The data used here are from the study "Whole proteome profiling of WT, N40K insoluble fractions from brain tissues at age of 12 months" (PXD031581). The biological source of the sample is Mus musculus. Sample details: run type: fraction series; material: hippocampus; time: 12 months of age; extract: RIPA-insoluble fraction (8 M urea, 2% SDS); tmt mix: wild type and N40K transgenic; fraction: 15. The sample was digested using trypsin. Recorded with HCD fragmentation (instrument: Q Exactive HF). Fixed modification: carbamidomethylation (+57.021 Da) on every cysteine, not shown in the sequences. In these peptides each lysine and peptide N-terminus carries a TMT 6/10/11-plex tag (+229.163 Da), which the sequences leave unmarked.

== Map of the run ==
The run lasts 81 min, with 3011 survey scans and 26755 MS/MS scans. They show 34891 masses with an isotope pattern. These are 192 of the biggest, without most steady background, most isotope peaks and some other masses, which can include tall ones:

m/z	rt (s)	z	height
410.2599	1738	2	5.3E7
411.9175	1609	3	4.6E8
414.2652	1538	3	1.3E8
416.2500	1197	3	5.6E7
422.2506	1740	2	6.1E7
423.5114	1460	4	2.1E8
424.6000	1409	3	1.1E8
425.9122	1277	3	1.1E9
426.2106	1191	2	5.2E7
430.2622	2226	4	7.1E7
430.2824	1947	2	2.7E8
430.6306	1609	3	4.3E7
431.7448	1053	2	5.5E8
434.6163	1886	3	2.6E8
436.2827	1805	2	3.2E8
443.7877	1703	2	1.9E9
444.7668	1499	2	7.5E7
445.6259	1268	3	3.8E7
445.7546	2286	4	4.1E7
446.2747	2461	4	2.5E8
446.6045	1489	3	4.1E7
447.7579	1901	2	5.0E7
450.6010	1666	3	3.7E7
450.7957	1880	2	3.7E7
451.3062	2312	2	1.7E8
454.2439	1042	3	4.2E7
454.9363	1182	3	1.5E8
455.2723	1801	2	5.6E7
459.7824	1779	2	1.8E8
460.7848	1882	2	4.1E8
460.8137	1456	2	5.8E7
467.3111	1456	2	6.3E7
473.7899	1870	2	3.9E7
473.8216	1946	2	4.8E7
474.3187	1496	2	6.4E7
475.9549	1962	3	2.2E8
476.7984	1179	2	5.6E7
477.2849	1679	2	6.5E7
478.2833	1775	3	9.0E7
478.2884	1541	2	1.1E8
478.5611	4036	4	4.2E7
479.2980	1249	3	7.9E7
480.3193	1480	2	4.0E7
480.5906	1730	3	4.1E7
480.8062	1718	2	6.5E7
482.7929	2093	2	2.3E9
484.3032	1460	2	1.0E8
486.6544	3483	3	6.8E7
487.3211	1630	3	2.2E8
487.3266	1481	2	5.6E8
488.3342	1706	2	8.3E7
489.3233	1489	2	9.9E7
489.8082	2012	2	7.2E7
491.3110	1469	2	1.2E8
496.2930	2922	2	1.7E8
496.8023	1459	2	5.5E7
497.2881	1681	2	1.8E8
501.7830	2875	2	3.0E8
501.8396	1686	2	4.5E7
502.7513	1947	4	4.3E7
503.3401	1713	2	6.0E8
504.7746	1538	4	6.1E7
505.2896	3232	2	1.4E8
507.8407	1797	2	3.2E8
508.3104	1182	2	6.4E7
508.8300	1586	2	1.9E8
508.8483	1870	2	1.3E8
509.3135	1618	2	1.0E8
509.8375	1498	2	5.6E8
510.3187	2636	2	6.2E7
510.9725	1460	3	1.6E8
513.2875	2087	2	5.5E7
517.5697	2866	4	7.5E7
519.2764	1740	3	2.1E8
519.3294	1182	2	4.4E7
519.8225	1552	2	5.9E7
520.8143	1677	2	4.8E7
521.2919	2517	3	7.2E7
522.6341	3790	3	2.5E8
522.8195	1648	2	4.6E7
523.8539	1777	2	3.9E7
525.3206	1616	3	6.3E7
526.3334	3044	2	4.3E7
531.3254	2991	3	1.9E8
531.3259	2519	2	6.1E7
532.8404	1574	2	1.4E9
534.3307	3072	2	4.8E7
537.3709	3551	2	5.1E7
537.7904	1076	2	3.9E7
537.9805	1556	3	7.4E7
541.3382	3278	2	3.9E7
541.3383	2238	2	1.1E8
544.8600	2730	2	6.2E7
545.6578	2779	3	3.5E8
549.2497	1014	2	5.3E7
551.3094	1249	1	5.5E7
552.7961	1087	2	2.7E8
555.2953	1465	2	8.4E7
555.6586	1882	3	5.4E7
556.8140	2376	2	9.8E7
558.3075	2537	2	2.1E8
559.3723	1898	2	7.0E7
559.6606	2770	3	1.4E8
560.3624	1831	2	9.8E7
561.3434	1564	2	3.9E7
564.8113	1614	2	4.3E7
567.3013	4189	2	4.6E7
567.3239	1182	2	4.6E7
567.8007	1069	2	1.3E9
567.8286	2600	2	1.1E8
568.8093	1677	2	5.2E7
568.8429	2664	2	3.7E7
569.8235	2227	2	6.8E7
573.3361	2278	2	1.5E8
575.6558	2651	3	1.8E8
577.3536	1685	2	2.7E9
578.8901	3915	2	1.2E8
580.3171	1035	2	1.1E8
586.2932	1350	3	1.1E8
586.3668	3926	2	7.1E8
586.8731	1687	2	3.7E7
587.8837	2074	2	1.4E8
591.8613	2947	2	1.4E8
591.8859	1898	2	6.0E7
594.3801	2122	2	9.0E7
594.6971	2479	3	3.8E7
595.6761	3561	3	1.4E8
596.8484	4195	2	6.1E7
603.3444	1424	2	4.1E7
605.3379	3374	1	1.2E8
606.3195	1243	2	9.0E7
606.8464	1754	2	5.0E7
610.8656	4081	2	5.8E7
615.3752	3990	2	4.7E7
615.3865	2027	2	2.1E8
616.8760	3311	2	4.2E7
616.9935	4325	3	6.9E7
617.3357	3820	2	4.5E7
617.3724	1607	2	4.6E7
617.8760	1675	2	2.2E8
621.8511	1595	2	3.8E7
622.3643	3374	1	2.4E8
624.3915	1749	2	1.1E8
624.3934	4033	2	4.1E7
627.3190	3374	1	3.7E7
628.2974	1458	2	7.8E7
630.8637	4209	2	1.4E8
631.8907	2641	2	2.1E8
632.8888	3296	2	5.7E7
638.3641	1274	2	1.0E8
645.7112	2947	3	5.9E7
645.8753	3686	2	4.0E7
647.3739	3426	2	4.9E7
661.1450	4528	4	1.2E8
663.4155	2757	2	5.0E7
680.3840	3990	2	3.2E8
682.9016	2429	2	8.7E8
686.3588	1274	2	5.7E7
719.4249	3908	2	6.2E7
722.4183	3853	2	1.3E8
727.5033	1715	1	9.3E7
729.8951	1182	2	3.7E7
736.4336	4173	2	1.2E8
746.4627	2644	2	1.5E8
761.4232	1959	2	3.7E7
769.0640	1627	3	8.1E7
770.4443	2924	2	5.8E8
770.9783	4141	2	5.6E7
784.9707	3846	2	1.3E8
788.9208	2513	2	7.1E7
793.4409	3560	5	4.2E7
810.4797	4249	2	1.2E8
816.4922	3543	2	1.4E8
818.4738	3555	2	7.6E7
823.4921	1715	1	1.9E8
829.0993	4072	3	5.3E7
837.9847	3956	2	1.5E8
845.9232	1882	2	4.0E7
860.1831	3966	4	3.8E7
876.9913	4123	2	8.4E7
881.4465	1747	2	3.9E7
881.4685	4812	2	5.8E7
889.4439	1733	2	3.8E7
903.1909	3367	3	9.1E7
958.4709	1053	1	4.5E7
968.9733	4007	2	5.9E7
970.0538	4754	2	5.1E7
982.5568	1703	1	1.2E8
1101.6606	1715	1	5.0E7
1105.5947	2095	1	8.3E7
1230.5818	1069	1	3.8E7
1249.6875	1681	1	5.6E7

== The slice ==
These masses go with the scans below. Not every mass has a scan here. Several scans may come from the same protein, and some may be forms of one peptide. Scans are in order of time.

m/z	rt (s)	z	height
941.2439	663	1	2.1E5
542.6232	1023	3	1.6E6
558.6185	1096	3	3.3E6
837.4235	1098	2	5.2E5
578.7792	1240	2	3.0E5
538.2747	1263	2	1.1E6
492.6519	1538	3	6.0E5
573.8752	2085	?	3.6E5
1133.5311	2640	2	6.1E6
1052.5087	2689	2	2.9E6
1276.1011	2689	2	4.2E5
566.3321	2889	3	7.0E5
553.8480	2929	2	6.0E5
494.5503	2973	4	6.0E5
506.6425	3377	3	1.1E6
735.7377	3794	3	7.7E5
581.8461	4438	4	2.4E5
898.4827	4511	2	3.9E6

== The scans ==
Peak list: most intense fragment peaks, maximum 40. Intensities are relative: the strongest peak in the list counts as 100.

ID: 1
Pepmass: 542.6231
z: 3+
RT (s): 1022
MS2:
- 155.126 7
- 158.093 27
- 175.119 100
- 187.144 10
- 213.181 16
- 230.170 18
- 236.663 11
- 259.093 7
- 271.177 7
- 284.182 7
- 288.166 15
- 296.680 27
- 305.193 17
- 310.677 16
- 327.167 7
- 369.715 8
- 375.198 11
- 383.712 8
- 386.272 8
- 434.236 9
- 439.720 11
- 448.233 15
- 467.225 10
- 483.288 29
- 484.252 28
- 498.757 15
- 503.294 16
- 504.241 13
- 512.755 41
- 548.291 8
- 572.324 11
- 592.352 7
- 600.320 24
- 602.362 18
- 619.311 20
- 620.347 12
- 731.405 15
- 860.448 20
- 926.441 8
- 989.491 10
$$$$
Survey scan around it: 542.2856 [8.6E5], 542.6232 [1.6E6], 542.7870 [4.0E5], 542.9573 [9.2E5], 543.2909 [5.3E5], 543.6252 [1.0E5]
Ranked matches:
  RNHEEEVNTLR | 0.99
Source protein: Keratin, type I cuticular Ha1 (Krt31, Q61765) (or a close relative), a common contaminant
Fragment assignments:
158.093 y1-17
175.119 y1
230.170 whole tag
259.093 EE internal
271.177 y2-17
310.677 b3-17^2
375.198 b4-17^2
383.712 b4^2
386.272 b1
439.720 b5-17^2
448.233 b5^2
483.288 b2-17
503.294 y4
504.241 b6-17^2
512.755 b6^2
602.362 y5
619.311 b8^2
620.347 b3-17
731.405 y6
860.448 y7
989.491 y8

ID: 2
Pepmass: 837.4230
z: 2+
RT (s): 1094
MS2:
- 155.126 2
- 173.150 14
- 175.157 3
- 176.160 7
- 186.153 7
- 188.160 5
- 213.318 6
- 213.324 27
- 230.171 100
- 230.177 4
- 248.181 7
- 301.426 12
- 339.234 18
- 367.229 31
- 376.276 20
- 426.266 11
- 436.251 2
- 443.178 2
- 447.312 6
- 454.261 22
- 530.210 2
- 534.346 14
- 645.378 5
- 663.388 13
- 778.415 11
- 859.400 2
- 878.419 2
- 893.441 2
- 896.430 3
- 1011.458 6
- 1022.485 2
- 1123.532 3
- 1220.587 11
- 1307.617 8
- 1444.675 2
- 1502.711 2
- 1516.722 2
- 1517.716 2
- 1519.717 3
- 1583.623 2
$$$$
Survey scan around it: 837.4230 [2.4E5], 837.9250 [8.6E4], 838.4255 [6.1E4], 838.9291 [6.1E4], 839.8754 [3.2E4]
Ranked matches:
  HSPTEDDESAK | 0.99
Source protein: Microtubule-associated protein 1B (Map1b, P14873)
Fragment assignments:
230.171 whole tag
339.234 a1
367.229 b1
376.276 y1
426.266 a2
436.251 b2-18
443.178 PTED internal
447.312 y2
454.261 b2
534.346 y3
645.378 y4-18
663.388 y4
778.415 y5
878.419 b6-18
893.441 y6
896.430 b6
1011.458 b7
1022.485 y7
1123.532 y8
1220.587 y9
1307.617 y10

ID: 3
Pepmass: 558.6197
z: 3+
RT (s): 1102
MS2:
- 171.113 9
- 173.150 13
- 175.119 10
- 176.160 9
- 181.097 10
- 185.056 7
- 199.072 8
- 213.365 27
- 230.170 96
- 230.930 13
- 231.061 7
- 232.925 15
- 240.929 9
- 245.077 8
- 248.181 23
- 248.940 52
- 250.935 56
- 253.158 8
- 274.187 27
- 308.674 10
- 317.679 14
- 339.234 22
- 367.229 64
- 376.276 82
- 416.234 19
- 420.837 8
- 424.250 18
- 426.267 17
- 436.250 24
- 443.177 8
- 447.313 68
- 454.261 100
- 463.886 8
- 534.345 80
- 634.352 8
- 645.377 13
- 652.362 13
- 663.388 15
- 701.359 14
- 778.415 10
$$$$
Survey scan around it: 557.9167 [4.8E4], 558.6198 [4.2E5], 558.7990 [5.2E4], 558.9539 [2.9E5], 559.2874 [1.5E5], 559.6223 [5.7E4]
Same neutral mass as scan 2, at another charge and at about the same time. The peaks in common include that scan's b1, b2, y1, y2, y3, y4 and y5.
Ranked matches:
  HSPTEDDESAK | 0.99
Source protein: Microtubule-associated protein 1B (Map1b, P14873)
Fragment assignments:
230.170 whole tag
231.061 DD internal
245.077 ED internal
317.679 b4-18^2
339.234 a1
367.229 b1
376.276 y1
426.267 a2
436.250 b2-18
443.177 PTED internal
447.313 y2
454.261 b2
534.345 y3
634.352 b4-18
645.377 y4-18
652.362 b4
663.388 y4
778.415 y5

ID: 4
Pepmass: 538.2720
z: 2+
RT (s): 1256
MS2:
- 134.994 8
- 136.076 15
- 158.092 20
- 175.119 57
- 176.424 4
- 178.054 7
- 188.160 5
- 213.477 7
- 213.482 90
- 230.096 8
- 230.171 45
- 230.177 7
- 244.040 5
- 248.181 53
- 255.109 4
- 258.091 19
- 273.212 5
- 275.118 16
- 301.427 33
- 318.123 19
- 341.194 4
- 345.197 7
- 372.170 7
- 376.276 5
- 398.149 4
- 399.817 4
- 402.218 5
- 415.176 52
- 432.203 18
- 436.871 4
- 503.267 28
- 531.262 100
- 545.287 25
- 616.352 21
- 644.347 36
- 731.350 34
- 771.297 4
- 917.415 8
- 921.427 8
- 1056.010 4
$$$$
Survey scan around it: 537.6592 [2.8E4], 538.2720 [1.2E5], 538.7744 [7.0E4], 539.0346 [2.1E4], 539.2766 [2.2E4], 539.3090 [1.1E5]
Ranked matches:
  DGEIPCR | 0.90
Source protein: Disks large-associated protein 3 (Dlgap3, Q6PFD5)
Fragment assignments:
158.092 y1-17
175.119 y1
230.096 PC-28 internal
230.171 whole tag
258.091 PC internal
318.123 y2-17
345.197 b1
402.218 b2
415.176 y3-17
432.203 y3
503.267 a3
531.262 b3
545.287 y4
616.352 a4
644.347 b4
731.350 y6

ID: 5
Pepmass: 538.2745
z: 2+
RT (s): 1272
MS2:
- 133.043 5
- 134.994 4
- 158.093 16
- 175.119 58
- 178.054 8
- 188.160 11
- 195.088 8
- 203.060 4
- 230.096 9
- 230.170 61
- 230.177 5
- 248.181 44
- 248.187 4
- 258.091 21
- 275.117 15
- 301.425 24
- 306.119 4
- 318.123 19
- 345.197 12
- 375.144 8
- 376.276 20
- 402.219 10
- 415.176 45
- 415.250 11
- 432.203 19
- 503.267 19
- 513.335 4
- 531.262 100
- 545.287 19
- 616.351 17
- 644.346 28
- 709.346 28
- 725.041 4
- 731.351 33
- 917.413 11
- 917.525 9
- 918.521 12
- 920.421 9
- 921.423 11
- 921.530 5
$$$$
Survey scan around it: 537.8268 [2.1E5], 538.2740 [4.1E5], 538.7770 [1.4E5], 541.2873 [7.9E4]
The same precursor as scan 4 and at about the same time. Recurring here: scan 4's b1, b2, b3, b4, y1, y3, y4 and y6.
Ranked matches:
  DGEIPCR | 0.95
Source protein: Disks large-associated protein 3 (Dlgap3, Q6PFD5)
Fragment assignments:
133.043 imm C(cam)
158.093 y1-17
175.119 y1
230.096 PC-28 internal
230.170 whole tag
258.091 PC internal
318.123 y2-17
345.197 b1
402.219 b2
415.176 y3-17
432.203 y3
503.267 a3
531.262 b3
545.287 y4
616.351 a4
644.346 b4
731.351 y6

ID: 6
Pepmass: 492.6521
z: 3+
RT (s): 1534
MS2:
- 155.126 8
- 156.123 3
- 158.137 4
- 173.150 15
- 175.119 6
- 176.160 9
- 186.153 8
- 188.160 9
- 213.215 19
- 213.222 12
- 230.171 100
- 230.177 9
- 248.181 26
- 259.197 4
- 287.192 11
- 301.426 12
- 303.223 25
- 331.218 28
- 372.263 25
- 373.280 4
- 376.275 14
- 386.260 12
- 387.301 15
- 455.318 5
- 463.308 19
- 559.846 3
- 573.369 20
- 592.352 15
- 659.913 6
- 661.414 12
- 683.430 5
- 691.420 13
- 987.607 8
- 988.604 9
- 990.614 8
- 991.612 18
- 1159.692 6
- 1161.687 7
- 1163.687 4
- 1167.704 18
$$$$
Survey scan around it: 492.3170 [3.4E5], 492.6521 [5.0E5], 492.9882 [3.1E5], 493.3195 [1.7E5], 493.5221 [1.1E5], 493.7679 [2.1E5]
Ranked matches:
  TPKVESK | 0.90
Source protein: Microtubule-associated protein 1B (Map1b, P14873)
Fragment assignments:
230.171 whole tag
303.223 a1
331.218 b1
376.275 y1
463.308 y2
573.369 y6^2
592.352 y3
683.430 PKVE internal
691.420 y4

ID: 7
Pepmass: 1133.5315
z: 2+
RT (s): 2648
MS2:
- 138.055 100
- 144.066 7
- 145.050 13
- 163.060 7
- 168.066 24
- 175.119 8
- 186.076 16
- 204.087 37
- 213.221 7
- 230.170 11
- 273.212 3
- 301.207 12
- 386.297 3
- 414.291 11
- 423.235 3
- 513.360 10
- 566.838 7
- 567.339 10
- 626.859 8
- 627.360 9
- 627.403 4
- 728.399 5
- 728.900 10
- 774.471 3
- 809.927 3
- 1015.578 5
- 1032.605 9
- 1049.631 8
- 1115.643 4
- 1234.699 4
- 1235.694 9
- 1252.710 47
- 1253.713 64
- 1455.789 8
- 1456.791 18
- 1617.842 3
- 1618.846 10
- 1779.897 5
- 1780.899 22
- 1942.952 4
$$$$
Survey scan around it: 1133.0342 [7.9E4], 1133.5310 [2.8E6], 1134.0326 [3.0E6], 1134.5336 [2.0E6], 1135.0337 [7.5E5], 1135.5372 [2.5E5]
Ranked matches:
  ALVN[Glycan:HexNAc2Hex5]FTR | 0.90
Source protein: Basement membrane-specific heparan sulfate proteoglycan core protein (Hspg2, Q05793)
Fragment assignments:
138.055 HexNAc fragment oxonium
144.066 HexNAc fragment oxonium
168.066 HexNAc-2H2O oxonium
175.119 y1
186.076 HexNAc-H2O oxonium
204.087 HexNAc oxonium
230.170 whole tag
273.212 a1
301.207 b1
386.297 a2
414.291 b2
423.235 y3
513.360 b3
626.859 Y1^2
627.360 Y1^2+i
627.403 b4
728.399 Y2^2
774.471 b5
1049.631 Y0
1252.710 Y1
1253.713 Y1+i
1455.789 Y2
1617.842 Y3
1779.897 Y4

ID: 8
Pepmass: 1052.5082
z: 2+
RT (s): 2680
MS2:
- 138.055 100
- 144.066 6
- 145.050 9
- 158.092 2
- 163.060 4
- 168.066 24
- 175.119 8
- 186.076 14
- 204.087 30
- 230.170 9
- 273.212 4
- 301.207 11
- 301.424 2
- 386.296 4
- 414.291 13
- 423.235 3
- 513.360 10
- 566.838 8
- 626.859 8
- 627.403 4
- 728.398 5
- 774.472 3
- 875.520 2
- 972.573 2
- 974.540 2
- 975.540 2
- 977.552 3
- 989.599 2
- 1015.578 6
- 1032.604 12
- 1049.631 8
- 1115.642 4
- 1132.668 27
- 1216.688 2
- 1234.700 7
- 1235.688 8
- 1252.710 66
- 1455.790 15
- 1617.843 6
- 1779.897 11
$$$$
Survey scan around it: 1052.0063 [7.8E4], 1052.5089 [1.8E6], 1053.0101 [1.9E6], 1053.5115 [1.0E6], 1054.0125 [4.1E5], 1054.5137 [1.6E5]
Ranked matches:
  ALVN[Glycan:HexNAc2Hex4]FTR | 0.90
Source protein: Basement membrane-specific heparan sulfate proteoglycan core protein (Hspg2, Q05793)
Fragment assignments:
138.055 HexNAc fragment oxonium
144.066 HexNAc fragment oxonium
158.092 y1-17
168.066 HexNAc-2H2O oxonium
175.119 y1
186.076 HexNAc-H2O oxonium
204.087 HexNAc oxonium
230.170 whole tag
273.212 a1
301.207 b1
386.296 a2
414.291 b2
423.235 y3
513.360 b3
626.859 Y1^2
627.403 b4
728.398 Y2^2
774.472 b5
875.520 b6
1049.631 Y0
1252.710 Y1
1455.790 Y2
1617.843 Y3
1779.897 Y4

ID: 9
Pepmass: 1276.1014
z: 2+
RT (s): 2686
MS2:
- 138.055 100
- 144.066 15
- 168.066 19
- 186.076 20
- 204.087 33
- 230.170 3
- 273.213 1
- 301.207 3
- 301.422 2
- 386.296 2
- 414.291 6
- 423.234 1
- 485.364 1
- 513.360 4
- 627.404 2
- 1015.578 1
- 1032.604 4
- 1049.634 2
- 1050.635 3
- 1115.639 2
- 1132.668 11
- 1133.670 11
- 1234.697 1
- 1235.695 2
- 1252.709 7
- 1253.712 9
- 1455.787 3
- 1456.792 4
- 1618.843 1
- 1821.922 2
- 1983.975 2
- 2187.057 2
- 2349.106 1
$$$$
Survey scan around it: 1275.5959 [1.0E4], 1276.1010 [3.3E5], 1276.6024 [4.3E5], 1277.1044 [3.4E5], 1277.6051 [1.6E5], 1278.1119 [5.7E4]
Ranked matches:
  ALVN[Glycan:HexNAc5Hex3]FTR | 0.90
Source protein: Basement membrane-specific heparan sulfate proteoglycan core protein (Hspg2, Q05793)
Fragment assignments:
138.055 HexNAc fragment oxonium
144.066 HexNAc fragment oxonium
168.066 HexNAc-2H2O oxonium
186.076 HexNAc-H2O oxonium
204.087 HexNAc oxonium
230.170 whole tag
273.213 a1
301.207 b1
386.296 a2
414.291 b2
423.234 y3
485.364 a3
513.360 b3
627.404 b4
1049.634 Y0
1050.635 Y0+i
1252.709 Y1
1253.712 Y1+i
1455.787 Y2
1456.792 Y2+i

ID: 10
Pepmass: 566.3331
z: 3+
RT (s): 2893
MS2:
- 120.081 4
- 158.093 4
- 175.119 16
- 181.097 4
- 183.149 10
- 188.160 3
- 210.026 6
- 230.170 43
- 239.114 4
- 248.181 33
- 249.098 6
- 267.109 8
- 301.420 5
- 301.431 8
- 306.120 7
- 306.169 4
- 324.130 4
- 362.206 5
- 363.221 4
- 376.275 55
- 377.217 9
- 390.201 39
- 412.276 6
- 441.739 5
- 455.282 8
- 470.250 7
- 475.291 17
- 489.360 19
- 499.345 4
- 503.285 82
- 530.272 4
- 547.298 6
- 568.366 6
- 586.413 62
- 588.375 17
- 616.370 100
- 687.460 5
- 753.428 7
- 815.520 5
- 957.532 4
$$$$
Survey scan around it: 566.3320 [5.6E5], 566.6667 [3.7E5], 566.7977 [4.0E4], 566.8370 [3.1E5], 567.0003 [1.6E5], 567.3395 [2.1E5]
Ranked matches:
  CLIHEGATPIK | 0.99
Source protein: a variant or close relative of Basement membrane-specific heparan sulfate proteoglycan core protein (Hspg2, Q05793)
Fragment assignments:
230.170 whole tag
239.114 HE-28 internal
249.098 HE-18 internal
267.109 HE internal
306.120 HEG-18 internal
324.130 HEG internal
362.206 a1
376.275 y1
377.217 b4^2
390.201 b1
441.739 b5^2
470.250 b6^2
475.291 a2
489.360 y2
503.285 b2
586.413 y3
588.375 a3
616.370 b3
687.460 y4
753.428 b4
815.520 y6

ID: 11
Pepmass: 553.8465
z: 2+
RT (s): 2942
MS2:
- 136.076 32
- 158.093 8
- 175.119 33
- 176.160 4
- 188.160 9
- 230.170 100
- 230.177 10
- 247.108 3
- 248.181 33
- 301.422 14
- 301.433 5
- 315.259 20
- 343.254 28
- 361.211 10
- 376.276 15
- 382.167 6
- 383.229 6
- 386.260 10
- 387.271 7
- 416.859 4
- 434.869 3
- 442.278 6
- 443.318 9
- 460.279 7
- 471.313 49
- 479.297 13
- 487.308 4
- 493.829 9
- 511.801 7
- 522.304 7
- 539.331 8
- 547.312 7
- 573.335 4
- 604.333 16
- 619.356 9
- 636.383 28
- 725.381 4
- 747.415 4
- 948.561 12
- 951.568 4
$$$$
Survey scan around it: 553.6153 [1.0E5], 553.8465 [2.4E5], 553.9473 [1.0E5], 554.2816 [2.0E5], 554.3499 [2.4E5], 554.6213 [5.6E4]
Ranked matches:
  LQPPPLGR | 0.99
Source protein: ETS domain-containing transcription factor ERF (Erf, P70459)
Fragment assignments:
158.093 y1-17
175.119 y1
230.170 whole tag
315.259 a1
343.254 b1
442.278 y4
443.318 a2
471.313 b2
522.304 y5-17
539.331 y5
619.356 y6-17
636.383 y6
747.415 y7-17

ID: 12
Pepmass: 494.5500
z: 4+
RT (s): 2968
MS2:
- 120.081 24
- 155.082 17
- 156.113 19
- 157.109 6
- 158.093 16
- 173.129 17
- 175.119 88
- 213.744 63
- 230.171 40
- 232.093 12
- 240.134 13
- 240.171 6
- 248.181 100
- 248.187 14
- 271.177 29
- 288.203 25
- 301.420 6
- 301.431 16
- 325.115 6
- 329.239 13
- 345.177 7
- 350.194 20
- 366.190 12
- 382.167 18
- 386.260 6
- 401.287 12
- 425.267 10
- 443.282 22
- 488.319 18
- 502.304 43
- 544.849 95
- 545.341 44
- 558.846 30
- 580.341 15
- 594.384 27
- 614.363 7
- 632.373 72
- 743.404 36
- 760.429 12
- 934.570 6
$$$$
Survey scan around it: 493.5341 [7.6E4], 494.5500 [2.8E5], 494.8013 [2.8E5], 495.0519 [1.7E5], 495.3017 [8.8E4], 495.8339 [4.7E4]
Ranked matches:
  VGGHLRPGIVQSGSIIR | 0.99
Source protein: a variant or close relative of Basement membrane-specific heparan sulfate proteoglycan core protein (Hspg2, Q05793)
Fragment assignments:
155.082 PG internal
157.109 y1-18
158.093 y1-17
175.119 y1
230.171 whole tag
232.093 SGS internal
271.177 y2-17
288.203 y2
329.239 b1
345.177 SGSI internal
386.260 b2
401.287 y3
425.267 b6^2
443.282 b3
488.319 y4
502.304 b8^2
545.341 y5
558.846 b9^2
580.341 b4
614.363 y6-18
632.373 y6
743.404 y7-17
760.429 y7

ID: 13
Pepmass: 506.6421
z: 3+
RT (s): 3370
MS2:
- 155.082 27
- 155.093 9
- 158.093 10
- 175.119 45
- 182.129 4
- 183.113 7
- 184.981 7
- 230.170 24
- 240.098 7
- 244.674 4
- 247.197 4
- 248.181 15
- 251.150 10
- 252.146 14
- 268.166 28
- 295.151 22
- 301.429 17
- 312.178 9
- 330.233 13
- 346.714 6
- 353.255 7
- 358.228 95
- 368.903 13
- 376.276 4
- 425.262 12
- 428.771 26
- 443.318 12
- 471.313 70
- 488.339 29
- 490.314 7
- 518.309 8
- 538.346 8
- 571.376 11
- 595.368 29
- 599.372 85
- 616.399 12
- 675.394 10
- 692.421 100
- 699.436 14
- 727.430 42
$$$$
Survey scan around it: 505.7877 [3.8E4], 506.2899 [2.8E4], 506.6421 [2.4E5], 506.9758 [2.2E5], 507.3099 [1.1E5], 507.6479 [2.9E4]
Ranked matches:
  QLQQVPGLLHR | 0.99
Source protein: Tubulin--tyrosine ligase-like protein 12 (Ttll12, Q3UDE2)
Fragment assignments:
155.082 PG internal
158.093 y1-17
175.119 y1
230.170 whole tag
251.150 LH internal
268.166 PGL internal
295.151 y2-17
312.178 y2
330.233 a1
346.714 y6^2
358.228 b1
425.262 y3
443.318 a2
471.313 b2
518.309 PGLLH internal
538.346 y4
571.376 a3
595.368 y5
599.372 b3
675.394 y6-17
692.421 y6
699.436 a4
727.430 b4

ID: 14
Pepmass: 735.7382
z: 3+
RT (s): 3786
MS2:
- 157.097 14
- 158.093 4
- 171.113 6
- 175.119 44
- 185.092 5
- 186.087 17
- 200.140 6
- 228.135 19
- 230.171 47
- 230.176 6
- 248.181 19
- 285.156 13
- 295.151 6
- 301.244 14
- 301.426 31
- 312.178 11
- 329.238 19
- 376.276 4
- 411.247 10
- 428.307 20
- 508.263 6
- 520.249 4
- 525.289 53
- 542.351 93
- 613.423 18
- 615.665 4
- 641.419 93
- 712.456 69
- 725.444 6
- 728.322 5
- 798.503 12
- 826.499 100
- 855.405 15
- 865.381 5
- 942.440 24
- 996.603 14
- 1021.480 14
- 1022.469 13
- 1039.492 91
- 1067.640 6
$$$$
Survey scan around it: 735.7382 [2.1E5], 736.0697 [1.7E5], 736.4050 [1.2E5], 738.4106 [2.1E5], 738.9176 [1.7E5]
Ranked matches:
  VVNVANLGAVPSSQDNVHR | 0.99
Source protein: AP-3 complex subunit beta-1 (Ap3b1, Q9Z1T1)
Fragment assignments:
157.097 PS-28 internal
158.093 y1-17
171.113 VA internal
175.119 y1
185.092 PS internal
186.087 AN internal
200.140 NL-28 internal
228.135 NL internal
230.171 whole tag
285.156 NVA internal
295.151 y2-17
301.244 a1
312.178 y2
329.238 b1
411.247 y3
428.307 b2
508.263 y4-17
520.249 y9^2
525.289 y4
542.351 b3
613.423 a4
641.419 b4
712.456 b5
798.503 a6
826.499 b6
855.405 y7
942.440 y8
996.603 b8
1021.480 y9-18
1022.469 y9-17
1039.492 y9
1067.640 b9

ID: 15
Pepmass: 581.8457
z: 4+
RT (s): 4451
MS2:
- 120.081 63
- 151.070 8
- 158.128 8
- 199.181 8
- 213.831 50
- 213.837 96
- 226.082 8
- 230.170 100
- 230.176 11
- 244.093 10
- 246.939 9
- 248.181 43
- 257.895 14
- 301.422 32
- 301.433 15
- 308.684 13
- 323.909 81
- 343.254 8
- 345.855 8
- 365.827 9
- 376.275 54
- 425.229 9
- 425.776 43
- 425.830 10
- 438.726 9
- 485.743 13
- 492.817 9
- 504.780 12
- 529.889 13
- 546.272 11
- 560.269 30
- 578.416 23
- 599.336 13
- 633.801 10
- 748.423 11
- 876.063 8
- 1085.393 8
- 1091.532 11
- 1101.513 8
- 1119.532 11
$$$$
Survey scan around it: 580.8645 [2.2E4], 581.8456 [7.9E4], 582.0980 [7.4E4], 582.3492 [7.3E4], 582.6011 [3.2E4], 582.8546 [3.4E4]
Ranked matches:
  RTEMENEFVLIKK | 0.65
  another sequence or form | 0.35
Source protein: Keratin, type II cytoskeletal 8 (Krt8, P11679) (or a close relative), if the peptide is right
Fragment assignments:
120.081 imm F
230.170 whole tag
308.684 b3^2
376.275 y1
438.726 b5^2
529.889 y5^2
560.269 b7^2
599.336 b3-17
633.801 b8^2
1091.532 a7
1101.513 b7-18
1119.532 b7

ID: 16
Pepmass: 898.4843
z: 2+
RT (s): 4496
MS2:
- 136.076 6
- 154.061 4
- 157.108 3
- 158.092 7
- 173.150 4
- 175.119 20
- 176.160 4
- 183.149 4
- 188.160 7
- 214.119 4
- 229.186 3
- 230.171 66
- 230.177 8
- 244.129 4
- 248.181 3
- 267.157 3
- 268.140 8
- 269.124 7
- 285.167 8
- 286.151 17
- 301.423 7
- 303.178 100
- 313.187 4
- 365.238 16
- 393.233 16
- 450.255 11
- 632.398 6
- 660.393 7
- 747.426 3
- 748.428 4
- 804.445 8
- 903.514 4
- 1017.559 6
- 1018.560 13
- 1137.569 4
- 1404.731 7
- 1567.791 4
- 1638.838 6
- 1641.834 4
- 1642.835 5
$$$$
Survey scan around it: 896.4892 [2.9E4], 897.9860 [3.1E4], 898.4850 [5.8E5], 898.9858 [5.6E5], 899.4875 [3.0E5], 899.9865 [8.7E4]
Ranked matches:
  YGPLSGVNVVYDQR | 0.99
Source protein: Transformer-2 protein homolog alpha (Tra2a, Q6PFR5)
Fragment assignments:
136.076 imm Y
157.108 y1-18
158.092 y1-17
175.119 y1
214.119 VN internal
230.171 whole tag
244.129 SGV internal
285.167 y2-18
286.151 y2-17
303.178 y2
313.187 VNV internal
365.238 a1
393.233 b1
450.255 b2
632.398 a4
660.393 b4
747.426 b5
804.445 b6
903.514 b7
1017.559 b8

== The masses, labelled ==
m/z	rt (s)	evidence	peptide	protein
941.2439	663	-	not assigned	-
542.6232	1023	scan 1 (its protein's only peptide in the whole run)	RNHEEEVNTLR	Krt31 (or a close relative), a contaminant (rests on one peptide)
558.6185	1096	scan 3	HSPTEDDESAK	Map1b
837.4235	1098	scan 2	HSPTEDDESAK	Map1b
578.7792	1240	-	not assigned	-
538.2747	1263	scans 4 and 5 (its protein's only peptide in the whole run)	DGEIPCR	Dlgap3 (rests on one peptide)
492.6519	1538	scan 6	TPKVESK	Map1b
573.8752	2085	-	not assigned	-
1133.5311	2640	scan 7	ALVN[Glycan:HexNAc2Hex5]FTR	Hspg2
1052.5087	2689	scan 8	ALVN[Glycan:HexNAc2Hex4]FTR	Hspg2
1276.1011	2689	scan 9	ALVN[Glycan:HexNAc5Hex3]FTR	Hspg2
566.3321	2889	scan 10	CLIHEGATPIK	a variant or close relative of Hspg2
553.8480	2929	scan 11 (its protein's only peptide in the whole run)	LQPPPLGR	Erf (rests on one peptide)
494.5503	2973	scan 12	VGGHLRPGIVQSGSIIR	a variant or close relative of Hspg2
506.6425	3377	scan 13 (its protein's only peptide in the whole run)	QLQQVPGLLHR	Ttll12 (rests on one peptide)
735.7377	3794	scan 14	VVNVANLGAVPSSQDNVHR	Ap3b1
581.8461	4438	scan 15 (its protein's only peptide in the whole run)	RTEMENEFVLIKK (uncertain)	Krt8 (or a close relative), if the peptide is right (rests on one peptide)
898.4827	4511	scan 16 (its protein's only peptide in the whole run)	YGPLSGVNVVYDQR	Tra2a (rests on one peptide)

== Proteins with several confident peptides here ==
- Scans 2, 3 and 6: 2 peptides of Microtubule-associated protein 1B (Map1b, P14873). These scans cover residues 577-583 and 966-976 of its 2464 residues.
- Scans 7, 8, 9, 10 and 12: 3 peptides of Basement membrane-specific heparan sulfate proteoglycan core protein (Hspg2, Q05793) or of its close relatives.